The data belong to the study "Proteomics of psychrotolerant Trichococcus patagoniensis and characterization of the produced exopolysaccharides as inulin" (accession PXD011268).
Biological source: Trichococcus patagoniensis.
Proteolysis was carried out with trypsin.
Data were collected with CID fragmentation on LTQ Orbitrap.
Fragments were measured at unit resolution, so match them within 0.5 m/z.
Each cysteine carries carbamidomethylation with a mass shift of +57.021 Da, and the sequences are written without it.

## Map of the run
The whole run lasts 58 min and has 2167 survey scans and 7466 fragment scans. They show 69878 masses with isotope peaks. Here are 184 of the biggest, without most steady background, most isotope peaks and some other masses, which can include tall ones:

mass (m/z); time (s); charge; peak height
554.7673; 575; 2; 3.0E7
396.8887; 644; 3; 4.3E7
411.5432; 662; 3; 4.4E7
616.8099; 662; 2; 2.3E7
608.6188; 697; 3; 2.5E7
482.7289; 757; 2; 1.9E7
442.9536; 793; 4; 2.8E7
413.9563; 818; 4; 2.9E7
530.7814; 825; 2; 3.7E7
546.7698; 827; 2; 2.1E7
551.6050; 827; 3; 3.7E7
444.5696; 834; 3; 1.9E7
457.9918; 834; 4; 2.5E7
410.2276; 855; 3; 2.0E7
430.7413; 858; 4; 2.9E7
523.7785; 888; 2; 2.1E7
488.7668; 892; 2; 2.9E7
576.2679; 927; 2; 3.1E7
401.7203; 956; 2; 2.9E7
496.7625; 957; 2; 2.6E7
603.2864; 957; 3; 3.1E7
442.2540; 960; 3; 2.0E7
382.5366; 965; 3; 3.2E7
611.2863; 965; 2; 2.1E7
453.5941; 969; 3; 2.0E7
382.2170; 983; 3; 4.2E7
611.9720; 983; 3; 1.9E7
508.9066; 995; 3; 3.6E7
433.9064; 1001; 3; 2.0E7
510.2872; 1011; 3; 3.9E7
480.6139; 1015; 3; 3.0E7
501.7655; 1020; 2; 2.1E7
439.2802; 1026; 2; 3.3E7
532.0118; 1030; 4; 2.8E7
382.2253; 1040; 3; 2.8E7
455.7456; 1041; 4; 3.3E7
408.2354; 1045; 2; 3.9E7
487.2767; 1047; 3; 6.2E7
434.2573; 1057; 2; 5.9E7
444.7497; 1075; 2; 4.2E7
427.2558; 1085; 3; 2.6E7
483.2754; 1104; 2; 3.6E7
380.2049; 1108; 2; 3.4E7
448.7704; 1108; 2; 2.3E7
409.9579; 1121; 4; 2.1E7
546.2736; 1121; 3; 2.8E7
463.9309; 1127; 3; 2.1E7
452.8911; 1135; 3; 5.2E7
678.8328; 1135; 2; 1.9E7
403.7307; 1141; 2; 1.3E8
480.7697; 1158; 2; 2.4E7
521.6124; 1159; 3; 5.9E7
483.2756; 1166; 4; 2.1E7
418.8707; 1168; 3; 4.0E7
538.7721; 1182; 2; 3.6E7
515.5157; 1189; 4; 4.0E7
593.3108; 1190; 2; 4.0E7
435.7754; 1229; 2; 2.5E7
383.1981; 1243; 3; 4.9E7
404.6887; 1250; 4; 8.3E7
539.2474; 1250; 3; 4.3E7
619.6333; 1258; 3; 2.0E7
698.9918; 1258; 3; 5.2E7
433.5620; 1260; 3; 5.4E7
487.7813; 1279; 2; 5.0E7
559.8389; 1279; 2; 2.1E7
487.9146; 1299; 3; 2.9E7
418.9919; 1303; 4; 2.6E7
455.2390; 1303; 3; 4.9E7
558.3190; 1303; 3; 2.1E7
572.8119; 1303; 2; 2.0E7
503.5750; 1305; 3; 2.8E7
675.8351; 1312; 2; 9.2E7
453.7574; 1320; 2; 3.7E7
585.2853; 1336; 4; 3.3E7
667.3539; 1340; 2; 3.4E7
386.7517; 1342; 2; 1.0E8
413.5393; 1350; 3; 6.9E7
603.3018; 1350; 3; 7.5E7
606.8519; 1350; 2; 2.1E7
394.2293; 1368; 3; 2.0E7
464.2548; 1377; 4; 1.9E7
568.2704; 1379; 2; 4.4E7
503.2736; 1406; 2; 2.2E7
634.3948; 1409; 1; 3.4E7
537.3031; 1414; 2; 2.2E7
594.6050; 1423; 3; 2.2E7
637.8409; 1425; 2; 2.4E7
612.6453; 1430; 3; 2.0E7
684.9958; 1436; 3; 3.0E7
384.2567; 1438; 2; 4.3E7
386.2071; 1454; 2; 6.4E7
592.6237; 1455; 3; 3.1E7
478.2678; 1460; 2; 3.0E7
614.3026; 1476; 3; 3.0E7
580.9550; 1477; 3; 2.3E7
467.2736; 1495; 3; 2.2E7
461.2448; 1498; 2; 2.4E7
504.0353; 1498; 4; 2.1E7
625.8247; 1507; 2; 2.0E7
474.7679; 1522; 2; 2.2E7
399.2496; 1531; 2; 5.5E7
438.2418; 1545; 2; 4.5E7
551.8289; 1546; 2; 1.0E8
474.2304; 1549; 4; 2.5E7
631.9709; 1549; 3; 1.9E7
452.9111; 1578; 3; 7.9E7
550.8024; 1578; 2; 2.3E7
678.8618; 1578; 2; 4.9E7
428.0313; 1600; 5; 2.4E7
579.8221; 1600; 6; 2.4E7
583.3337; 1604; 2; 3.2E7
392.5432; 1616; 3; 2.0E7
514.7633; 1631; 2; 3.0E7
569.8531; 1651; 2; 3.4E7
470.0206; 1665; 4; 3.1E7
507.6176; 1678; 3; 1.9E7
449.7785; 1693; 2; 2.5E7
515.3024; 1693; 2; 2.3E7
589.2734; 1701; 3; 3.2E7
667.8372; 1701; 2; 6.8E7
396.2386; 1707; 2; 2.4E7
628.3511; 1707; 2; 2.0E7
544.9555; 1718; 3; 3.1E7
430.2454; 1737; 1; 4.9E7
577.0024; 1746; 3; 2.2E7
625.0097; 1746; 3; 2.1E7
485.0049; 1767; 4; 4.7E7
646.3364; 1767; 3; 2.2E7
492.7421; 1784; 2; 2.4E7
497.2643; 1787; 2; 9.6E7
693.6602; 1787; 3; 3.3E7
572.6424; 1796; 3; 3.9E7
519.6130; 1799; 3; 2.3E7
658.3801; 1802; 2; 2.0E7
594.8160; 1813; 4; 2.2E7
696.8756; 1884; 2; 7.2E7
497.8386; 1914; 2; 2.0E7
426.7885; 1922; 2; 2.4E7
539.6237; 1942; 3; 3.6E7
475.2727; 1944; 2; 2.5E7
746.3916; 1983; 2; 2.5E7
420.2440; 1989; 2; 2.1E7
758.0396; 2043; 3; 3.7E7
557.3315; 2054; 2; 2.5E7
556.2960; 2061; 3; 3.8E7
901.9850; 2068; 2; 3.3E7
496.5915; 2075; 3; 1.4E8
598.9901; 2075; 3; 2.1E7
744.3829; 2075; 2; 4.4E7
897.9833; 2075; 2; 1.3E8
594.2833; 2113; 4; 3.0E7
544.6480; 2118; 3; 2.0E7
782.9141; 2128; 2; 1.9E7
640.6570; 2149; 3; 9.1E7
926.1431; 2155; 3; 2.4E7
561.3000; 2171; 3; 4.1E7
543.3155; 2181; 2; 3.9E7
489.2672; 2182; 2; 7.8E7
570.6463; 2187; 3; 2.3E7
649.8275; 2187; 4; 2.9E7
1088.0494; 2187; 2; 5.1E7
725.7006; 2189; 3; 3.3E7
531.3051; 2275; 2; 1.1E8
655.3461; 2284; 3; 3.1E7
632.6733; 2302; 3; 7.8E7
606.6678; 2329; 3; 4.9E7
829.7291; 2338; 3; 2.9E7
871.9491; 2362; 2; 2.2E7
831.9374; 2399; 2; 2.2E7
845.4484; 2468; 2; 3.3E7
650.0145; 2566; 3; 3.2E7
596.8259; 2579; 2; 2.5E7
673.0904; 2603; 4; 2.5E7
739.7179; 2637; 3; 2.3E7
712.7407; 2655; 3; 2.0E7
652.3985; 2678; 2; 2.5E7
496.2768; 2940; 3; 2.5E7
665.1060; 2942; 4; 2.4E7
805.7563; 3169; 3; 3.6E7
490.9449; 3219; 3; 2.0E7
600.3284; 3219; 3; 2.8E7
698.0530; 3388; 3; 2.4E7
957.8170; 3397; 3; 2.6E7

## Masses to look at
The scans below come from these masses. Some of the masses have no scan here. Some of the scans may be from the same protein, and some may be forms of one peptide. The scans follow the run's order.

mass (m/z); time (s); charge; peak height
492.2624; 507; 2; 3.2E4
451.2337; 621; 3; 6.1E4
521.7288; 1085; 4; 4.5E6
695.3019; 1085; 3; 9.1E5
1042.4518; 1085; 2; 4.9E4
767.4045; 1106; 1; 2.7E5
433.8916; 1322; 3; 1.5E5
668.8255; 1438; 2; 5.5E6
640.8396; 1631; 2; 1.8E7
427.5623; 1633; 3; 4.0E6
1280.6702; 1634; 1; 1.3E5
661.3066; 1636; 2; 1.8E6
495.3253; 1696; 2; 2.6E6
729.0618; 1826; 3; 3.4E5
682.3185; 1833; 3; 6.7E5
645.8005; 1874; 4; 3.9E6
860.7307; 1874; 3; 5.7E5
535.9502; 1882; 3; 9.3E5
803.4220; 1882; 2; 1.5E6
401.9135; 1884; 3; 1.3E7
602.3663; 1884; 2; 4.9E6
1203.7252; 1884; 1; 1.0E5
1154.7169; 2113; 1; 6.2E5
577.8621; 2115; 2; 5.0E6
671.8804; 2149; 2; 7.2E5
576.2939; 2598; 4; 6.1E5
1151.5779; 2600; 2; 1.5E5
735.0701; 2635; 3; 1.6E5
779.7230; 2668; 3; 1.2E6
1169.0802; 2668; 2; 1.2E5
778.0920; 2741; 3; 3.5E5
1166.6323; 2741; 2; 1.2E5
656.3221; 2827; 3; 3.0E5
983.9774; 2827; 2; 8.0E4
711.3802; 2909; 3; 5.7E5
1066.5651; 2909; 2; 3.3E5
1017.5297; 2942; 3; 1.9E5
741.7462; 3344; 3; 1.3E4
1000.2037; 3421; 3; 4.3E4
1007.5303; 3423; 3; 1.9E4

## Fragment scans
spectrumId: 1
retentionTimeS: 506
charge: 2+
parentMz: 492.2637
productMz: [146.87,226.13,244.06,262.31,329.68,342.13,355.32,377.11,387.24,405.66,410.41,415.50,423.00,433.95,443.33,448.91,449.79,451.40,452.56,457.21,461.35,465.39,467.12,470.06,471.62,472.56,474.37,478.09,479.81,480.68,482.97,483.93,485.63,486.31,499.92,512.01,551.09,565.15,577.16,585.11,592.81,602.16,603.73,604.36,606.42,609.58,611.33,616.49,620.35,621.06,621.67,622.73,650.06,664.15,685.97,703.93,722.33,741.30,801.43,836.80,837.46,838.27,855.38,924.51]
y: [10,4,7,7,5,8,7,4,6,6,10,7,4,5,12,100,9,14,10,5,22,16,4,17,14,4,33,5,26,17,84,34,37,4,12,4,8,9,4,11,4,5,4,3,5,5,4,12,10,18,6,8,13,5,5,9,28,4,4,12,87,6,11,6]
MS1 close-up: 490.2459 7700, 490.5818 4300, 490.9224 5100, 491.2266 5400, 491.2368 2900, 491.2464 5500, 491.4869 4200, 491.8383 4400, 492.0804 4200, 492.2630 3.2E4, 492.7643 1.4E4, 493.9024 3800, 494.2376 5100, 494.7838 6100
ID: RIYSTTDK
P(correct): 90%
Other candidates: -
Fragment matches:
- 146.87: y1
- 244.06: y2-H2O
- 482.97: precursor-H2O^2
- 551.09: y5
- 604.36: b5-NH3
- 621.06: b5
- 722.33: b6
- 837.46: b7
- 838.27: b7 M+1

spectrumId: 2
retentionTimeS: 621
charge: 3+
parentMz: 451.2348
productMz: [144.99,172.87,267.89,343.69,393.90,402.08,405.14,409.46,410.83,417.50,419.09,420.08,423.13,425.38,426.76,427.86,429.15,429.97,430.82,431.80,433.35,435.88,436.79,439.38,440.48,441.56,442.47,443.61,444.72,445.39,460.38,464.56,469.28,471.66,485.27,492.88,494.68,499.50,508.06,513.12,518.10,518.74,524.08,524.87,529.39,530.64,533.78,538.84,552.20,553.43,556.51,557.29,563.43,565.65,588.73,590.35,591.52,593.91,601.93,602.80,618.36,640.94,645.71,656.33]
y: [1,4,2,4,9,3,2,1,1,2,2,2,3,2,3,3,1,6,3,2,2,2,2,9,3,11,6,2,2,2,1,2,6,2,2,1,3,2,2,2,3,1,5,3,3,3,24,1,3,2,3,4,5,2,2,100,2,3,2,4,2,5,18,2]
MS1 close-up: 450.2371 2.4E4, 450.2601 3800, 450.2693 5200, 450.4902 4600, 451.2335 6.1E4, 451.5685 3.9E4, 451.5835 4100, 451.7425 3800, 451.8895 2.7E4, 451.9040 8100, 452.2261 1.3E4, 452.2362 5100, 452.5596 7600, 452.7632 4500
ID: ATLEQNQKYEK
P(correct): 99%
Other candidates: -
Fragment matches:
- 439.38: y3
- 440.48: y3 M+1
- 469.28: y7^2
- 533.78: y8^2
- 590.35: y9^2
- 640.94: y10^2

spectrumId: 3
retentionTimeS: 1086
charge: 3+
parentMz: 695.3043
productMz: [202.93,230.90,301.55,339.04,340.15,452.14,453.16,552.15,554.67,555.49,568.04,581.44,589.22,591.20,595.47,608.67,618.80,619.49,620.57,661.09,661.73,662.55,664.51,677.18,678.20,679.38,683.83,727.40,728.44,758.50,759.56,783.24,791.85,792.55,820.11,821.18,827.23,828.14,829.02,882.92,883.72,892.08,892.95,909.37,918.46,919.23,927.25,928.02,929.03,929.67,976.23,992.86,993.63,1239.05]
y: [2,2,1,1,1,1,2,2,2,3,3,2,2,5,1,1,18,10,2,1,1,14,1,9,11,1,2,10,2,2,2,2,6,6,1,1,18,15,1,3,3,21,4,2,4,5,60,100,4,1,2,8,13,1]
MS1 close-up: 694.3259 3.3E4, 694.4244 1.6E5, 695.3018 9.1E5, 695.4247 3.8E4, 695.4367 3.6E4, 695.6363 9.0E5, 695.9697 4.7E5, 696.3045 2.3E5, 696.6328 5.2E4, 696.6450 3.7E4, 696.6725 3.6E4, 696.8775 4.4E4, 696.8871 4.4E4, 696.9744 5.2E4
ID: VMAEAETDEKCHDYVMR
P(correct): 99%
Other candidates: -
Fragment matches:
- 552.15: y13^3
- 618.80: y15^3
- 619.49: y9^2
- 662.55: y16^3
- 677.18: y10^2
- 727.40: y11^2
- 791.85: y12^2
- 827.23: y13^2
- 882.92: y14-H2O^2
- 892.08: y14^2
- 918.46: y15-H2O^2
- 927.25: y15^2
- 976.23: b9
- 992.86: y16^2

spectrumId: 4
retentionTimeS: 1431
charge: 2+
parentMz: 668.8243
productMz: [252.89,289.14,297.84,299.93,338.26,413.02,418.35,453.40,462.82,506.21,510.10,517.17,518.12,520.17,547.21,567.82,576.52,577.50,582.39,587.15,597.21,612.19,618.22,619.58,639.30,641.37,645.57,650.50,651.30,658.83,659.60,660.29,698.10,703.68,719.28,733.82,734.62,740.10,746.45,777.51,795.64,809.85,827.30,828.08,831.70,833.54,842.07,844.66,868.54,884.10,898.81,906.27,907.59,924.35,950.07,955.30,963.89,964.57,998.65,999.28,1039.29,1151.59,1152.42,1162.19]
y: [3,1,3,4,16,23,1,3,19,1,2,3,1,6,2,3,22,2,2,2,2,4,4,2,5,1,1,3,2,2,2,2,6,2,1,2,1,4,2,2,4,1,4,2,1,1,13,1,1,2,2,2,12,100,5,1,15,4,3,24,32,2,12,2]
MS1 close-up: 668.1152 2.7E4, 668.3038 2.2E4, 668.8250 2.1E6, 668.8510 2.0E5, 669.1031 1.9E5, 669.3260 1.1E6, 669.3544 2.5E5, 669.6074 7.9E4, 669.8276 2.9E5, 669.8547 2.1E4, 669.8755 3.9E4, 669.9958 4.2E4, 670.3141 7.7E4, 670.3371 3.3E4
ID: LALDPSTGEDYR
P(correct): 99%
Other candidates: -
Fragment matches:
- 338.26: y2
- 413.02: b4
- 462.82: y8^2
- 520.17: y9^2
- 576.52: y10^2
- 597.21: b6
- 612.19: y11^2
- 639.30: y5
- 698.10: b7
- 740.10: y6
- 827.30: y7
- 906.27: y8-H2O
- 924.35: y8
- 999.28: b10
- 1039.29: y9
- 1152.42: y10

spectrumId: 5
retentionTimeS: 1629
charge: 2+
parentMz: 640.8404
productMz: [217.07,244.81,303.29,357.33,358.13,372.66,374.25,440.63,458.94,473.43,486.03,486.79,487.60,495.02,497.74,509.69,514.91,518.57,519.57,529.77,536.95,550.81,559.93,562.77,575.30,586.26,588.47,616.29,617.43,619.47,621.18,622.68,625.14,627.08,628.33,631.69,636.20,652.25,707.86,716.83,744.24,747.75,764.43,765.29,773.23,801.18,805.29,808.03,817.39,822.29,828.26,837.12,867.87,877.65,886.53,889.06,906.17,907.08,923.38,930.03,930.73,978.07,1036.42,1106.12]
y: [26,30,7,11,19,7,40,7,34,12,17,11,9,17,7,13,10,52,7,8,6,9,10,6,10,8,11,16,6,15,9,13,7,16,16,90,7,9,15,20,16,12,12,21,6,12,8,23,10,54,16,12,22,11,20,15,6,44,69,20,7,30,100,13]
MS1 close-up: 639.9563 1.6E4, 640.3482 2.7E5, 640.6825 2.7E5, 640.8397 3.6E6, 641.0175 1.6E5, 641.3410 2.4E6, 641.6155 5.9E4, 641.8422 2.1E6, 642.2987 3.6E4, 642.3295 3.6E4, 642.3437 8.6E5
ID: MILTGEYVAQR
P(correct): 99%
Other candidates: -
Fragment matches:
- 217.07: a2
- 244.81: b2
- 303.29: y2
- 358.13: b3
- 374.25: y3
- 458.94: b4
- 518.57: y9^2
- 575.30: y10^2
- 627.08: b6-H2O
- 631.69: precursor-H2O^2
- 636.20: y5
- 765.29: y6
- 805.29: y7-NH3
- 822.29: y7
- 906.17: y8-NH3
- 923.38: y8
- 1036.42: y9

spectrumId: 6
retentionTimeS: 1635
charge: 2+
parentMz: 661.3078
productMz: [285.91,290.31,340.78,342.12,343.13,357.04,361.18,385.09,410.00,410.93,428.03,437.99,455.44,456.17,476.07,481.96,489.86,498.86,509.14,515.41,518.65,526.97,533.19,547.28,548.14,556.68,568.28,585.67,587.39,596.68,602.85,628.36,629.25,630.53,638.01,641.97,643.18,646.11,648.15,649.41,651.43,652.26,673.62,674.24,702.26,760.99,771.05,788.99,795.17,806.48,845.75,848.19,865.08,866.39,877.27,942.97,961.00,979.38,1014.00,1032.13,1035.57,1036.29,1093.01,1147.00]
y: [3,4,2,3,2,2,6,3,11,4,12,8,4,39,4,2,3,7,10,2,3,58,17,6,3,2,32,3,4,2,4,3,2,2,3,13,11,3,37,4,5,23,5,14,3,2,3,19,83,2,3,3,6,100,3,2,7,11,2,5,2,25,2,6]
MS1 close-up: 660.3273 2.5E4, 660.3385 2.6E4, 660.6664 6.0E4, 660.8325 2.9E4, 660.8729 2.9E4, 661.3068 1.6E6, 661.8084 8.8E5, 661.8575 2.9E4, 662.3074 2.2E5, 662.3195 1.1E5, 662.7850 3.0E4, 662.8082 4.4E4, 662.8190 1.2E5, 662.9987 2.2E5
ID: ADVGLAFDGDADR
P(correct): 99%
Other candidates: -
Fragment matches:
- 285.91: b3
- 361.18: y3
- 428.03: a5
- 437.99: b5-H2O
- 456.17: b5
- 476.07: y4
- 509.14: b6-H2O
- 518.65: y10^2
- 526.97: b6
- 533.19: y5
- 568.28: y11^2
- 648.15: y6
- 652.26: precursor-H2O^2
- 674.24: b7
- 788.99: b8
- 795.17: y7
- 848.19: y8-H2O
- 866.39: y8
- 979.38: y9
- 1036.29: y10

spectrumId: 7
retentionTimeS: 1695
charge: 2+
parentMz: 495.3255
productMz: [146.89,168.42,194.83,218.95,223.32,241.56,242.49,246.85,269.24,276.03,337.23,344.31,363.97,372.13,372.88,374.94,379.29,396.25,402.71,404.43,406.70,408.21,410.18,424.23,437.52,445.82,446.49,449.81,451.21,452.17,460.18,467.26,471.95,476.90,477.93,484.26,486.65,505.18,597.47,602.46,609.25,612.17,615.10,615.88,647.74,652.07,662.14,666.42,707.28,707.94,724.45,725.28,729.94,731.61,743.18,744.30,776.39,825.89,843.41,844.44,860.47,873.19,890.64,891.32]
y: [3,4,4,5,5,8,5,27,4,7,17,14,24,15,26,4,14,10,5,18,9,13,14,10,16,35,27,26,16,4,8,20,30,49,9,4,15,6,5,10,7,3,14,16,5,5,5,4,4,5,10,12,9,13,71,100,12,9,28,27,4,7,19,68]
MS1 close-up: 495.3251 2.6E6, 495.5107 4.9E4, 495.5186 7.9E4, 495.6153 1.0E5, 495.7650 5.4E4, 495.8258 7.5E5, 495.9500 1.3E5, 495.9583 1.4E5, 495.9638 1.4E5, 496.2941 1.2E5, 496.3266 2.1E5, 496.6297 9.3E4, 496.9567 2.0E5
ID: VFKELLIK
P(correct): 99%
Other candidates: -
Fragment matches:
- 146.89: y1
- 218.95: a2
- 246.85: b2
- 372.13: y6^2
- 372.88: y3
- 374.94: b3
- 445.82: y7^2
- 615.10: y5
- 725.28: y6-H2O
- 743.18: y6
- 843.41: b7

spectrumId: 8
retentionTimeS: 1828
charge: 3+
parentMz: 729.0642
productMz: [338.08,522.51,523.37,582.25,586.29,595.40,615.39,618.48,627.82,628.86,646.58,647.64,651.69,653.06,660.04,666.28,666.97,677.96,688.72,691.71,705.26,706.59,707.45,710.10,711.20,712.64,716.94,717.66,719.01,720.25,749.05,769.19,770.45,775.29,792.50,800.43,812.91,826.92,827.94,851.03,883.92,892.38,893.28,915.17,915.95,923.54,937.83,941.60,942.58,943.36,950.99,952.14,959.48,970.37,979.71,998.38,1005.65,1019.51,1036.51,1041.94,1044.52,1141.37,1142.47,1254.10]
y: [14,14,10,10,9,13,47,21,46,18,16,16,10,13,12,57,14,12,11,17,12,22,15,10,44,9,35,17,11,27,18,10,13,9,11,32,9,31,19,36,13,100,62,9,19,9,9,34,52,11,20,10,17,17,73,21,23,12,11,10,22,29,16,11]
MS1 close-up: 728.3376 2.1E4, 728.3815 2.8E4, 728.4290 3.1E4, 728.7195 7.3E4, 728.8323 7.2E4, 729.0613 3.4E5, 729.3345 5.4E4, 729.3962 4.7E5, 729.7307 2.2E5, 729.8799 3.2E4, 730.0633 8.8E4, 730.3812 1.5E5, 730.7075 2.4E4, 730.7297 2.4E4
ID: LNGAETGVLTGKPVVMN(deam)GSLAR
P(correct): 95%
Other candidates: -
Fragment matches:
- 338.08: b4-H2O
- 586.29: b6
- 615.39: y12^2
- 666.28: y13^2
- 719.01: b15^2
- 749.05: y7
- 800.43: y16^2
- 851.03: y17^2
- 950.99: y19^2
- 970.37: b20^2 or y20-H2O^2
- 979.71: y20^2
- 1036.51: y21^2
- 1044.52: y10
- 1141.37: b12
- 1142.47: b12 M+1

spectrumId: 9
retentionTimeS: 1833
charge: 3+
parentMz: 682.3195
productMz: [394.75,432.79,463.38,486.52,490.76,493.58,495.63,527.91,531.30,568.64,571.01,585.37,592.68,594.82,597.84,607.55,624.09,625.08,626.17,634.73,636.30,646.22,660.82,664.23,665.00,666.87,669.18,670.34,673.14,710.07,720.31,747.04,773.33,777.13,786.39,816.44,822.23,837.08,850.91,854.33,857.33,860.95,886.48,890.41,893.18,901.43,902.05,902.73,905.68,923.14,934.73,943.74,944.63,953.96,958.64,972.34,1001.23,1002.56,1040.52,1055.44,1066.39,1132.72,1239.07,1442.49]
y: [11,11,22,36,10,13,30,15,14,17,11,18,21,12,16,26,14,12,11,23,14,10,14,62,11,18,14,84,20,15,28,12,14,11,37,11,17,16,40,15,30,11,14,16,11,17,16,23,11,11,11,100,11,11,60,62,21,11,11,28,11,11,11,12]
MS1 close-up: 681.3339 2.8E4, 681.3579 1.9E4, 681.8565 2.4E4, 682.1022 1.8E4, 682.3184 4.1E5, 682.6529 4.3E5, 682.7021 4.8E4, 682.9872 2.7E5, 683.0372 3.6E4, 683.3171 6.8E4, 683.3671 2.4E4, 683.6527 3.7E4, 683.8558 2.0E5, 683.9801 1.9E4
ID: TGDAEMHTM(ox)PTSTVFYLK
P(correct): 70%
Other candidates: TGDAEM(ox)HTMPTSTVFYLK 30%
Same sequence; the site is what is uncertain.
Fragment matches under the best match:
- 486.52: b9-H2O^2
- 495.63: b9^2
- 594.82: b11^2
- 669.18: y5
- 786.39: y13^2
- 850.91: y14^2
- 857.33: y7
- 886.48: y15^2
- 893.18: b16^2
- 943.74: y16^2
- 958.64: y8
- 972.34: y17^2
- 1055.44: y9

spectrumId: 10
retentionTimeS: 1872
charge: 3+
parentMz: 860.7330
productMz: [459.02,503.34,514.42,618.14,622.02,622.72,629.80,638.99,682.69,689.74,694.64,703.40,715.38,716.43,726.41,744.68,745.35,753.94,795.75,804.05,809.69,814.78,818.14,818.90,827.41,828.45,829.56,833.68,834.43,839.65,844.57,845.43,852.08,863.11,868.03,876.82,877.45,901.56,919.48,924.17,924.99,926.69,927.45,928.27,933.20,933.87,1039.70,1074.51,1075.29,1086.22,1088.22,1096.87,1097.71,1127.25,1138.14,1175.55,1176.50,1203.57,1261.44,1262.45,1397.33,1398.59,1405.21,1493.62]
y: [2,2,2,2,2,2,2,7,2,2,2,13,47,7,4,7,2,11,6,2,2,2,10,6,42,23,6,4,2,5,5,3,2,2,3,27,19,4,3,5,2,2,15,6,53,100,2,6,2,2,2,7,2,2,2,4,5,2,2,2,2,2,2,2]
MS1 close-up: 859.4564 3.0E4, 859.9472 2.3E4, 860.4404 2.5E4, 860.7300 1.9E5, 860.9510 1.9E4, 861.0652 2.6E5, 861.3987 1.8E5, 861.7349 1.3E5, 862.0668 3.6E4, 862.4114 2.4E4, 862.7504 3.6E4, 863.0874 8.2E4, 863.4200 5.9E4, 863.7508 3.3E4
ID: GAAKHEADM(ox)EGYETFVIPDDVGGR
P(correct): 99%
Other candidates: -
Fragment matches:
- 503.34: y5
- 638.99: b12^2
- 703.40: b13^2
- 715.38: y7
- 716.43: y7 M+1
- 753.94: b14^2
- 818.14: y22^3 or b15-H2O^2
- 827.41: y15^2 or b15^2
- 828.45: y8
- 829.56: y8 M+1
- 868.03: b16-H2O^2
- 876.82: b16^2
- 927.45: y9
- 928.27: y9 M+1
- 933.87: b17^2
- 1074.51: y10

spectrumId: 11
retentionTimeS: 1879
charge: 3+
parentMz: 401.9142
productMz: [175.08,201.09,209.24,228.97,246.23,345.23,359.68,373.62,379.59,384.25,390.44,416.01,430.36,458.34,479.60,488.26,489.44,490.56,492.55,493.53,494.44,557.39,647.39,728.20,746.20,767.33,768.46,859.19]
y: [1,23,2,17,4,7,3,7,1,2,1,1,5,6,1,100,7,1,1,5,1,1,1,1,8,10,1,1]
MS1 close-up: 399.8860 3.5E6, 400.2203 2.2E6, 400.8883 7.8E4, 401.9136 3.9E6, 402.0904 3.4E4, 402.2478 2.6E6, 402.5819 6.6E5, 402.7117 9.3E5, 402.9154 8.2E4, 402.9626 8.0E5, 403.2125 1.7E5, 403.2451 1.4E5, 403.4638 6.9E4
ID: DIAHPLVLVAR
P(correct): 99%
Other candidates: -
Fragment matches:
- 201.09: a2
- 228.97: b2
- 246.23: y2
- 345.23: y3
- 373.62: b7^2
- 430.36: b8^2
- 458.34: y4
- 488.26: y9^2
- 557.39: y5
- 647.39: b6
- 746.20: b7
- 767.33: y7
- 768.46: y7 M+1

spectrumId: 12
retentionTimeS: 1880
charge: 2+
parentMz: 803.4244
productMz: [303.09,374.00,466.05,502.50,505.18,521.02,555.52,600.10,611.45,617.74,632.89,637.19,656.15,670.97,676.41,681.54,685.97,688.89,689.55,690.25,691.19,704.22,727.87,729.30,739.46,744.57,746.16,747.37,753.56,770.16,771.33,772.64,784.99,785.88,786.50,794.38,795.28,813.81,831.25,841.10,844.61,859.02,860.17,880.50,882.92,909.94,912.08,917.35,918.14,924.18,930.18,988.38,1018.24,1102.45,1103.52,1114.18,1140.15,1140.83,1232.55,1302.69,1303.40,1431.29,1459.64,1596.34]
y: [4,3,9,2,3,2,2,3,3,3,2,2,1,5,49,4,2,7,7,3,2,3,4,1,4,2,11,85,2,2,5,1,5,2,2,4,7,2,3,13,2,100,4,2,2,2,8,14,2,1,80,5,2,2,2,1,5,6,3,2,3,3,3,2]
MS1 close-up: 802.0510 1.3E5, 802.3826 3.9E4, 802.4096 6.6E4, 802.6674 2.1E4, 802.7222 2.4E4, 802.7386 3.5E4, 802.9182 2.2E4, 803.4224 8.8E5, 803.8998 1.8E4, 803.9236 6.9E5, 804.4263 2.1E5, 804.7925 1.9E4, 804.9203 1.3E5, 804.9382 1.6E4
ID: ILM(ox)EDAGIAPLYQR
P(correct): 99%
Other candidates: -
Fragment matches:
- 303.09: y2
- 374.00: b3
- 466.05: y3
- 600.10: b5-H2O
- 670.97: b6-H2O
- 676.41: y5
- 690.25: y12^2
- 746.16: b7
- 747.37: y6
- 794.38: precursor-H2O^2
- 831.25: a8
- 841.10: b8-H2O
- 859.02: b8
- 860.17: b8 M+1
- 912.08: b9-H2O
- 917.35: y8
- 930.18: b9
- 988.38: y9
- 1103.52: y10
- 1232.55: y11
- 1303.40: b12

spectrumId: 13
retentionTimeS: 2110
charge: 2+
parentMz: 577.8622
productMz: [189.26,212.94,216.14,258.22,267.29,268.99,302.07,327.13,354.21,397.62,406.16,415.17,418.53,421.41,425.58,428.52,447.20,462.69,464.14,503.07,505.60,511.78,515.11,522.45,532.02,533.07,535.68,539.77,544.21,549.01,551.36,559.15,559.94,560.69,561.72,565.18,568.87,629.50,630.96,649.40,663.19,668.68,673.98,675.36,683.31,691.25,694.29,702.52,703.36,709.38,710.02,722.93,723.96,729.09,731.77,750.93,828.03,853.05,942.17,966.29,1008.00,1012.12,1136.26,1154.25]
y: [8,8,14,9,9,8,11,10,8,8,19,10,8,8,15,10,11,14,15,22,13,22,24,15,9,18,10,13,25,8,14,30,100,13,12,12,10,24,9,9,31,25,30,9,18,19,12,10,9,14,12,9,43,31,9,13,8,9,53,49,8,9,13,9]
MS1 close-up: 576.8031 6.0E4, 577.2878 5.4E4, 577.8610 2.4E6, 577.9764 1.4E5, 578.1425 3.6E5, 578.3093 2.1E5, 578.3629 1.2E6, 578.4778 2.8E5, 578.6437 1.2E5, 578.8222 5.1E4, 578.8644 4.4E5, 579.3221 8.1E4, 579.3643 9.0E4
ID: IVNVVKAEIGI
P(correct): 90%
Other candidates: -
Fragment matches:
- 212.94: b2
- 302.07: y3
- 327.13: b3 or b6^2
- 568.87: precursor-H2O^2
- 729.09: y7
- 942.17: y9
- 966.29: b9

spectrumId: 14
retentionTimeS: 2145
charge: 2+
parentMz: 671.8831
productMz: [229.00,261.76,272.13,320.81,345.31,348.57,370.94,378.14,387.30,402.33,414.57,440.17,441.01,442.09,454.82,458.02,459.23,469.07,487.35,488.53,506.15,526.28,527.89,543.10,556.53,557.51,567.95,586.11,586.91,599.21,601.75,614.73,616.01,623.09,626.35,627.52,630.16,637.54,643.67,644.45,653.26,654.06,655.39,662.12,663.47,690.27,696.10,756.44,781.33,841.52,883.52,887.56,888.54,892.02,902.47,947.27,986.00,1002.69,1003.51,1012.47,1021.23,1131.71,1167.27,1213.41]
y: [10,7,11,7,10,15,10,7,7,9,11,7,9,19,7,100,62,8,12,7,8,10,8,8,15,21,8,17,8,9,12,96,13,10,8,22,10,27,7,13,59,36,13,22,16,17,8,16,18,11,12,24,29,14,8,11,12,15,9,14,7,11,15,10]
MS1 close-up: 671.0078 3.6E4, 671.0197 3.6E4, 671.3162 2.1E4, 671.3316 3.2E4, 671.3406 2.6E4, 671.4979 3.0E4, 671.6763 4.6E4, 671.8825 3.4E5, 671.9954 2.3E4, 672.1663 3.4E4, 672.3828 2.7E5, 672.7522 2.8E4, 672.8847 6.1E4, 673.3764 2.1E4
ID: no peptide assigned

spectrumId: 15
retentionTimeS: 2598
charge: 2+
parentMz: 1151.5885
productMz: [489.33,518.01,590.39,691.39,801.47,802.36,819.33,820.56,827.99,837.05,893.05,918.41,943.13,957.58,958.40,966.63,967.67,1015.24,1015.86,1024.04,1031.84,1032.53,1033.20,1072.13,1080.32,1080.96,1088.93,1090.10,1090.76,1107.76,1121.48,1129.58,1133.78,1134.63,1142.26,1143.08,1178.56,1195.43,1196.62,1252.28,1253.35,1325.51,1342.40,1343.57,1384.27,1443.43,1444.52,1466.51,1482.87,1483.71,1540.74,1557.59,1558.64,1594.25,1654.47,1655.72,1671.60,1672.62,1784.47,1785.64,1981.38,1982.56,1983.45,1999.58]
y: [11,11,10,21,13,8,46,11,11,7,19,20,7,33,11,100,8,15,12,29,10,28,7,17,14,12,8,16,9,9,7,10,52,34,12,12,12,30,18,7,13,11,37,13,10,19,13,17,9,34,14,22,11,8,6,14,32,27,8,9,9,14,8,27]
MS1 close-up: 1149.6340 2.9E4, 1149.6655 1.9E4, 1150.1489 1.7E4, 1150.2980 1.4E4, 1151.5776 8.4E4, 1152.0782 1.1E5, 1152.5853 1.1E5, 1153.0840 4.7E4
ID: AAIDFLNNTFYNVQTTADRK
P(correct): 99%
Other candidates: -
Fragment matches:
- 489.33: y4
- 518.01: b5
- 590.39: y5
- 691.39: y6
- 819.33: y7
- 893.05: y15^2
- 918.41: y8
- 943.13: b9-NH3
- 957.58: y16-H2O^2
- 966.63: y16^2
- 1024.04: y17^2
- 1032.53: y9
- 1080.32: y18^2
- 1142.26: precursor-H2O^2
- 1195.43: y10
- 1196.62: y10 M+1
- 1252.28: b11-H2O
- 1253.35: b11-NH3
- 1325.51: y11-NH3
- 1342.40: y11
- 1343.57: y11 M+1
- 1384.27: b12
- 1443.43: y12
- 1444.52: y12 M+1
- 1466.51: b13-NH3
- 1483.71: b13
- 1557.59: y13
- 1558.64: y13 M+1
- 1654.47: y14-NH3
- 1671.60: y14
- 1672.62: y14 M+1
- 1784.47: y15
- 1785.64: y15 M+1
- 1999.58: b18

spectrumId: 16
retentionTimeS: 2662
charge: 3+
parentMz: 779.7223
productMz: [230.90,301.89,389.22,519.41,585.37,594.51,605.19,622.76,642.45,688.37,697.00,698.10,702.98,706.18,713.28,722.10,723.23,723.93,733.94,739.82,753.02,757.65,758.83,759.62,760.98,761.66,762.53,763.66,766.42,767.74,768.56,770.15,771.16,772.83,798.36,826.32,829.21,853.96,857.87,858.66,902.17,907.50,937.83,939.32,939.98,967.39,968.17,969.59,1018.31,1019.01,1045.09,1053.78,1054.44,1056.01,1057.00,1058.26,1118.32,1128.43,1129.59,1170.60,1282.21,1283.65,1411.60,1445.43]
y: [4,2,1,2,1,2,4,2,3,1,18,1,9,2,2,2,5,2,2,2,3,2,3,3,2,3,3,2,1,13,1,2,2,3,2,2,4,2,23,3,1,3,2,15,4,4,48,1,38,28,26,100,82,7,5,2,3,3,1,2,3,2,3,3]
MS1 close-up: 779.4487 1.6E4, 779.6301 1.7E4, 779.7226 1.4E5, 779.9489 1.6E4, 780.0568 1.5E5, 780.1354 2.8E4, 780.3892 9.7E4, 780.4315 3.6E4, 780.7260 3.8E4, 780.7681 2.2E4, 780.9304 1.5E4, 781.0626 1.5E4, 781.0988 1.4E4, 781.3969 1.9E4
ID: TEATGYGLVYYTQEMLKANGK
P(correct): 99%
Other candidates: -
Fragment matches:
- 230.90: b2
- 301.89: b3
- 605.19: b6-H2O
- 697.00: y19-H2O^3
- 702.98: y19^3
- 723.23: y12^2
- 772.83: y13^2
- 829.21: y14^2
- 857.87: y15^2
- 939.32: y16^2
- 968.17: y17^2
- 1019.01: y18^2
- 1045.09: y19-H2O^2
- 1053.78: y19^2
- 1118.32: y20^2
- 1445.43: y12

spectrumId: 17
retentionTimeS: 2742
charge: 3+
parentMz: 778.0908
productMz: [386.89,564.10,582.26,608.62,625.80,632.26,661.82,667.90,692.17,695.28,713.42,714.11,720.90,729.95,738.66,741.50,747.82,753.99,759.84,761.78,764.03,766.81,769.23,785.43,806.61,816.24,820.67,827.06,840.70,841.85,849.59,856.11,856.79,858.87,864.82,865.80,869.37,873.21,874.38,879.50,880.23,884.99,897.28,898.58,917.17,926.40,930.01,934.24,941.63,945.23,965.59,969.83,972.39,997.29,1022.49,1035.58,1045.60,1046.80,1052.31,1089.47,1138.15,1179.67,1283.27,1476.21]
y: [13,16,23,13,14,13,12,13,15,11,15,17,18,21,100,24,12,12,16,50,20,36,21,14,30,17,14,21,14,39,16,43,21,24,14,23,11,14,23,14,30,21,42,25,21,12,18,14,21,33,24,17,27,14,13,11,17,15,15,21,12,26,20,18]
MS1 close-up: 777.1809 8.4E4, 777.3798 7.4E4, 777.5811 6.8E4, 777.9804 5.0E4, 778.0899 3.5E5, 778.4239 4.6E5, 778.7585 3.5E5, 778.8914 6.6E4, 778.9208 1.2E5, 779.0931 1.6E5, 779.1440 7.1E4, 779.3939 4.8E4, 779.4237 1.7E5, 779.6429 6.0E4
ID: SSEFLQSQLQTNLPGLTVTLR
P(correct): 90%
Other candidates: -
Fragment matches:
- 564.10: b5
- 625.80: b11^2
- 692.17: b6
- 713.42: y13^2
- 729.95: b13-H2O^2
- 738.66: b13^2
- 741.50: y7-H2O
- 816.24: b15^2
- 884.99: y16^2
- 941.63: y17^2
- 969.83: y9
- 972.39: b18^2

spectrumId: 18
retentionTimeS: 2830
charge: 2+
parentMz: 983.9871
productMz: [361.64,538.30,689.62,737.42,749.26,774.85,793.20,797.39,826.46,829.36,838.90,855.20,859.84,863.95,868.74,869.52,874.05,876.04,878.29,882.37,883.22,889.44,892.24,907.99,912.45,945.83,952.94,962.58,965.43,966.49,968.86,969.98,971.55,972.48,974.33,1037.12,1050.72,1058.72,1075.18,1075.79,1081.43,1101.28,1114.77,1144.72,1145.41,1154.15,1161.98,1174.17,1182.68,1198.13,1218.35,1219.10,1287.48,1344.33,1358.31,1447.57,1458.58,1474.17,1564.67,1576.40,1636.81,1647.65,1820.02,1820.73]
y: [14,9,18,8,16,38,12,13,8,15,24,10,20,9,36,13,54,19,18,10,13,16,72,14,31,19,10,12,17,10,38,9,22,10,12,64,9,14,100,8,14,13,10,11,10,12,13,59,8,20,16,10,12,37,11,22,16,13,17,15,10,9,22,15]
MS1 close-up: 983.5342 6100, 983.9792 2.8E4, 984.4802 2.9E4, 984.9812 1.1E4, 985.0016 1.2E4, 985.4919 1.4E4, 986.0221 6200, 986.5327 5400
Against scan 16, the neutral mass is about 370.19 Da lighter. Moved by the same mass, divided by the ion's charge: scan 16's y12 to 1075.18 (y8 here), y12^2 to 538.30 (y8^2 here), y19^2 to 868.74 (y15^2 here).
ID: TEATGYGLVYYTQEMLK
P(correct): 99%
Other candidates: -
Fragment matches:
- 538.30: y8^2
- 749.26: y6
- 793.20: b8
- 868.74: y15^2
- 892.24: b9
- 912.45: y7
- 1075.18: y8
- 1174.17: y9
- 1218.35: b11
- 1287.48: y10
- 1344.33: y11
- 1447.57: b13
- 1564.67: y13
- 1576.40: b14
- 1647.65: y14-H2O
- 1820.73: b16

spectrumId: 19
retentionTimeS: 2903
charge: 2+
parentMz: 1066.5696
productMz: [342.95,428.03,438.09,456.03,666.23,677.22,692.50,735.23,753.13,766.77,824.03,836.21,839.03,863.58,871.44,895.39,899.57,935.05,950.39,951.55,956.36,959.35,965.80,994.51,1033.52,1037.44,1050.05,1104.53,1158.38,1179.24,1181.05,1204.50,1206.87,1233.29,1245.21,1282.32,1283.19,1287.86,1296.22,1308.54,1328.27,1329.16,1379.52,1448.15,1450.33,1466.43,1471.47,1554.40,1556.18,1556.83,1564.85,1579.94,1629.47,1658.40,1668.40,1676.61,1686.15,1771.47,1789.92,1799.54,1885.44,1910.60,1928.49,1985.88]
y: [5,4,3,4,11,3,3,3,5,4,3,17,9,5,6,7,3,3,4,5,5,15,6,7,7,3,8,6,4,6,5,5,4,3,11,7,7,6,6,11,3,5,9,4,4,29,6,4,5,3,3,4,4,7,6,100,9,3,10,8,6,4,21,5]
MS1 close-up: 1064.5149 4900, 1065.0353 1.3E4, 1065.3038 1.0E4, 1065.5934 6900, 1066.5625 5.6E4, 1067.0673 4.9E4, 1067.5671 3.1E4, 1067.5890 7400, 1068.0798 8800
ID: TIQIPLSAEDLDGLGYLEGK
P(correct): 99%
Other candidates: -
Fragment matches:
- 342.95: b3
- 438.09: b4-H2O
- 456.03: b4
- 666.23: b6 or y6
- 735.23: b7-H2O
- 753.13: b7
- 836.21: y8
- 839.03: y16^2
- 895.39: y17^2
- 959.35: y18^2
- 1179.24: y11
- 1308.54: y12
- 1379.52: y13
- 1466.43: y14 or b14
- 1676.61: y16
- 1789.92: y17
- 1799.54: b17
- 1928.49: b18
- 1985.88: b19

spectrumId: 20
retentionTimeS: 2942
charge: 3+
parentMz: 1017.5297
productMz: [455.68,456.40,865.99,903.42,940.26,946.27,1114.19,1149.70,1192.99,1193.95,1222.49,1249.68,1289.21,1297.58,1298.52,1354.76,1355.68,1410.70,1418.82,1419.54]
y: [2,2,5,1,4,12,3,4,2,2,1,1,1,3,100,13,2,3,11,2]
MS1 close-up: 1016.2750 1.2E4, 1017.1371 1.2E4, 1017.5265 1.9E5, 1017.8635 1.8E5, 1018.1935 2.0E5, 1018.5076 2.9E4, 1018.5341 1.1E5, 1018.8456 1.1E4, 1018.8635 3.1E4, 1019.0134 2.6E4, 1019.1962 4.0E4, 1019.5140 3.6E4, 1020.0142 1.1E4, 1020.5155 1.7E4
Relative to scan 19, this peptide measures about 918.44 Da heavier. Moved by the same mass, divided by the ion's charge: that scan's y16^2 to 1298.52 (y24^2 here), y17^2 to 1354.76 (y25^2 here), y18^2 to 1418.82 (y26^2 here).
ID: TIQIPLSAEDLDGLGYLEGKDVDFVNTK
P(correct): 90%
Other candidates: -
Fragment matches:
- 865.99: y24^3
- 940.26: y26-H2O^3
- 946.27: y26^3
- 1114.19: y20^2
- 1149.70: y21^2
- 1192.99: y22^2
- 1298.52: y24^2
- 1354.76: y25^2
- 1418.82: y26^2

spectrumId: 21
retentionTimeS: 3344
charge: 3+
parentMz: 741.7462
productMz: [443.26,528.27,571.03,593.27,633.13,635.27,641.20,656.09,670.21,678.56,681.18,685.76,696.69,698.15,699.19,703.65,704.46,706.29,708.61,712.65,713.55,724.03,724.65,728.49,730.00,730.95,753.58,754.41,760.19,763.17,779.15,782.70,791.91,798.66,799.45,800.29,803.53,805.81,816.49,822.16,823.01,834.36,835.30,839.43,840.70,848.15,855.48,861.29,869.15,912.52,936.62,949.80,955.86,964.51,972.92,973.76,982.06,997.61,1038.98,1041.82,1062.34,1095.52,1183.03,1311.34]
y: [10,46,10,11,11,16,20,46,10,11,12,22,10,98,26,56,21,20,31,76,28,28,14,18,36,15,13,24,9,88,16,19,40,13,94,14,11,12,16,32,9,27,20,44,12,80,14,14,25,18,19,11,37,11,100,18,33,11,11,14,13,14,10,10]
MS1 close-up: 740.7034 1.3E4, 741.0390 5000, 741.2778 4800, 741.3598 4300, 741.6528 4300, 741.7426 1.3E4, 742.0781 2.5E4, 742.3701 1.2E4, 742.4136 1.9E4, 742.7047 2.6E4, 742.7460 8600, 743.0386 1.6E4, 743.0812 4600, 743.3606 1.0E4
ID: FLGFEQIFKNSLTGLPIGGGK
P(correct): 90%
Other candidates: -
Fragment matches:
- 528.27: y6
- 641.20: y7
- 656.09: b11^2
- 698.15: y8
- 699.19: y8 M+1
- 712.65: b12^2
- 754.41: b13-H2O^2
- 763.17: b13^2
- 791.91: b14^2
- 799.45: y9
- 800.29: y9 M+1
- 839.43: b15-H2O^2
- 848.15: b15^2
- 912.52: y10
- 972.92: b18-H2O^2 or y19-H2O^2
- 982.06: y19^2 or b18^2
- 1038.98: b20^2 or y20^2

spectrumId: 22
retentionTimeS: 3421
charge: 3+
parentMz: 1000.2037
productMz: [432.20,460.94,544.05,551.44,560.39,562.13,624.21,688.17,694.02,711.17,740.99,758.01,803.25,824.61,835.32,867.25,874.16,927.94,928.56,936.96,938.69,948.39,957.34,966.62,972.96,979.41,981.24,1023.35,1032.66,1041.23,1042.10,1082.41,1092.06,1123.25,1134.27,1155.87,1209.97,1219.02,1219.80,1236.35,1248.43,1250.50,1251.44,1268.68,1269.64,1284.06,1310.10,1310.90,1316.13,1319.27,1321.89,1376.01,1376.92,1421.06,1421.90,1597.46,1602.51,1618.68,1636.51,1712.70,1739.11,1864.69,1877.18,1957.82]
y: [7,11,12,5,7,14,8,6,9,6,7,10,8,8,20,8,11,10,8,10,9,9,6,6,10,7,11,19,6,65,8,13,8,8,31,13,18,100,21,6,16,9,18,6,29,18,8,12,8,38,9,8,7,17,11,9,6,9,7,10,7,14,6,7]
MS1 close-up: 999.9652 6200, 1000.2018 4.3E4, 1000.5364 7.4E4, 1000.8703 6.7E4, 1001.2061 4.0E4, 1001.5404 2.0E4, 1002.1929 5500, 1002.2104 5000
ID: FTVLTPVGLLPIAVSGADIDALM(ox)QGAADAR
P(correct): 99%
Other candidates: -
Fragment matches:
- 460.94: b4
- 544.05: b5-H2O
- 562.13: b5
- 624.21: y12^2
- 688.17: y7
- 711.17: b14^2
- 758.01: b7
- 835.32: y8
- 867.25: b18-H2O^2
- 874.16: y18^2
- 948.39: y9
- 979.41: y20^2
- 981.24: b20-H2O^2
- 1023.35: b10-H2O
- 1041.23: b10
- 1042.10: b10 M+1
- 1082.41: b22^2
- 1134.27: y11
- 1155.87: b23^2
- 1209.97: y25-H2O^2
- 1219.02: y25^2
- 1248.43: b25^2
- 1251.44: b12
- 1269.64: y26^2
- 1284.06: b26^2
- 1310.90: b27-H2O^2 or b27-NH3^2
- 1319.27: b27^2
- 1376.01: y28^2
- 1618.68: b17-H2O
- 1636.51: b17
- 1864.69: b19
- 1957.82: y20

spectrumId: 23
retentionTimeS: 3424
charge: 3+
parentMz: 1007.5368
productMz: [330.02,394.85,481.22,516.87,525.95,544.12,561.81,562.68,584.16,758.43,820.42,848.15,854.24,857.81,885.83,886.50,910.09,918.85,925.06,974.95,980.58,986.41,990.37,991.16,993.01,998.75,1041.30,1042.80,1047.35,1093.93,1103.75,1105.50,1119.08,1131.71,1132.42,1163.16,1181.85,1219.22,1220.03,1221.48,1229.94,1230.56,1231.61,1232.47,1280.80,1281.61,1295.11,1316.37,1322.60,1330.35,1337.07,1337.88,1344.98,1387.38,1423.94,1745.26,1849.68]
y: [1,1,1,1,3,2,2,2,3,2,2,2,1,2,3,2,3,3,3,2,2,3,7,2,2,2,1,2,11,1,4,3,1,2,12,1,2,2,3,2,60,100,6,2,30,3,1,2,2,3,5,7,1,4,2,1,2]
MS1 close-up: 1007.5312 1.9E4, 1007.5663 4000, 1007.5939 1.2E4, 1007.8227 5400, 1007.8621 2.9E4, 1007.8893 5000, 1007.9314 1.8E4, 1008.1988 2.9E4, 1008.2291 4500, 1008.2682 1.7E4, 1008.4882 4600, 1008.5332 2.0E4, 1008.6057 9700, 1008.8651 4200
ID: FTVLTPVGLLPIAVSGADIDALM(ox)QGAADAR + a sodium ion in place of a proton (+21.982 Da) (site open)
P(correct): 40%
Other candidates: -
Fragment matches:
- 758.43: b7
- 885.83: y18^2
- 990.37: y20^2
- 1047.35: y21^2
- 1103.75: y22^2
- 1132.42: y23^2
- 1181.85: y24^2
- 1229.94: y25^2
- 1280.80: y26^2
- 1337.07: y27^2

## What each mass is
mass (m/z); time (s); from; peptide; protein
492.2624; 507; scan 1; RIYSTTDK; pgi
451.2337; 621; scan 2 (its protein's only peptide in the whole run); ATLEQNQKYEK; histidine kinase (A0A2T5IGG2) (rests on one peptide)
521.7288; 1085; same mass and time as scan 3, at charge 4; VMAEAETDEKCHDYVMR; glmM
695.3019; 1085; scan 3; VMAEAETDEKCHDYVMR; glmM
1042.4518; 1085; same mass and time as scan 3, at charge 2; VMAEAETDEKCHDYVMR; glmM
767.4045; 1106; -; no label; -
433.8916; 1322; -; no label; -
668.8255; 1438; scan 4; LALDPSTGEDYR; Oligopeptide transport system substrate-binding protein (A0A2T5IKW5)
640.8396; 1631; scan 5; MILTGEYVAQR; Oligopeptide transport system substrate-binding protein (A0A2T5IKW5)
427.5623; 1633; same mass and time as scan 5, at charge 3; MILTGEYVAQR; Oligopeptide transport system substrate-binding protein (A0A2T5IKW5)
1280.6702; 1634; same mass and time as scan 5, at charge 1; MILTGEYVAQR; Oligopeptide transport system substrate-binding protein (A0A2T5IKW5)
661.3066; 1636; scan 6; ADVGLAFDGDADR; glmM
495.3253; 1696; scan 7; VFKELLIK; pgi
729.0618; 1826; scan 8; LNGAETGVLTGKPVVMN(deam)GSLAR; Glutamate dehydrogenase (A0A2T5IRC4)
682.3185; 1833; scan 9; TGDAEMHTM(ox)PTSTVFYLK (site uncertain); Oligopeptide transport system substrate-binding protein (A0A2T5IKW5)
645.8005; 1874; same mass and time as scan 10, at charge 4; GAAKHEADM(ox)EGYETFVIPDDVGGR; pgi
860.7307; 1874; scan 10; GAAKHEADM(ox)EGYETFVIPDDVGGR; pgi
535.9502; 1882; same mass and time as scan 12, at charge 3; ILM(ox)EDAGIAPLYQR; Oligopeptide transport system substrate-binding protein (A0A2T5IKW5)
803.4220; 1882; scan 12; ILM(ox)EDAGIAPLYQR; Oligopeptide transport system substrate-binding protein (A0A2T5IKW5)
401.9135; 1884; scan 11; DIAHPLVLVAR; glmM
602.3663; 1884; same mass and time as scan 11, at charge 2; DIAHPLVLVAR; glmM
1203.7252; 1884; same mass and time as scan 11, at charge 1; DIAHPLVLVAR; glmM
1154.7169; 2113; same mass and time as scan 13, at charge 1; IVNVVKAEIGI; glmM
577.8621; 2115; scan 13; IVNVVKAEIGI; glmM
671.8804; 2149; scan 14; no label; -
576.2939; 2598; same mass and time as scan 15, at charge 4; AAIDFLNNTFYNVQTTADRK; pgi
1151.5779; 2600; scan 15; AAIDFLNNTFYNVQTTADRK; pgi
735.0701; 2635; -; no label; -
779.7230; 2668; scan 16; TEATGYGLVYYTQEMLKANGK; Glutamate dehydrogenase (A0A2T5IRC4)
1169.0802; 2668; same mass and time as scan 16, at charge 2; TEATGYGLVYYTQEMLKANGK; Glutamate dehydrogenase (A0A2T5IRC4)
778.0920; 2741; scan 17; SSEFLQSQLQTNLPGLTVTLR; Oligopeptide transport system substrate-binding protein (A0A2T5IKW5)
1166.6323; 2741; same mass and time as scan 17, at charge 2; SSEFLQSQLQTNLPGLTVTLR; Oligopeptide transport system substrate-binding protein (A0A2T5IKW5)
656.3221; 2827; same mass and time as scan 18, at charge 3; TEATGYGLVYYTQEMLK; Glutamate dehydrogenase (A0A2T5IRC4)
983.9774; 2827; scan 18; TEATGYGLVYYTQEMLK; Glutamate dehydrogenase (A0A2T5IRC4)
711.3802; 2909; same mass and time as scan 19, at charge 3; TIQIPLSAEDLDGLGYLEGK; pgi
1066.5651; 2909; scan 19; TIQIPLSAEDLDGLGYLEGK; pgi
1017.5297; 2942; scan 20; TIQIPLSAEDLDGLGYLEGKDVDFVNTK; pgi
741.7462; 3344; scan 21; FLGFEQIFKNSLTGLPIGGGK; Glutamate dehydrogenase (A0A2T5IRC4)
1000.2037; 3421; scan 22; FTVLTPVGLLPIAVSGADIDALM(ox)QGAADAR; pgi
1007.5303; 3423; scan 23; FTVLTPVGLLPIAVSGADIDALM(ox)QGAADAR + a sodium ion in place of a proton (+21.982 Da) (site open) (only a guess); pgi, if the peptide is right

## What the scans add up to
- Scans 1, 7, 10, 15, 19, 20 and 22: 7 peptides of Glucose-6-phosphate isomerase (pgi, A0A2T5IJ61). These scans cover residues 90-109, 157-164, 174-181, 184-237 and 337-364 of its 448 residues. Scan 23 may belong here too.
- Scans 3, 6, 11 and 13: 4 peptides of Phosphoglucosamine mutase (glmM, A0A2T5INY0). These scans cover residues 40-50, 236-248 and 423-450 of its 450 residues.
- Scans 4, 5, 9, 12 and 17: 5 peptides of Oligopeptide transport system substrate-binding protein (C8U37_10833, A0A2T5IKW5). These scans cover residues 277-305, 353-364, 409-429 and 509-522 of its 558 residues.
- Scans 8, 16, 18 and 21: 4 peptides of Glutamate dehydrogenase (C8U37_101216, A0A2T5IRC4). These scans cover residues 109-129 and 187-229 of its 448 residues.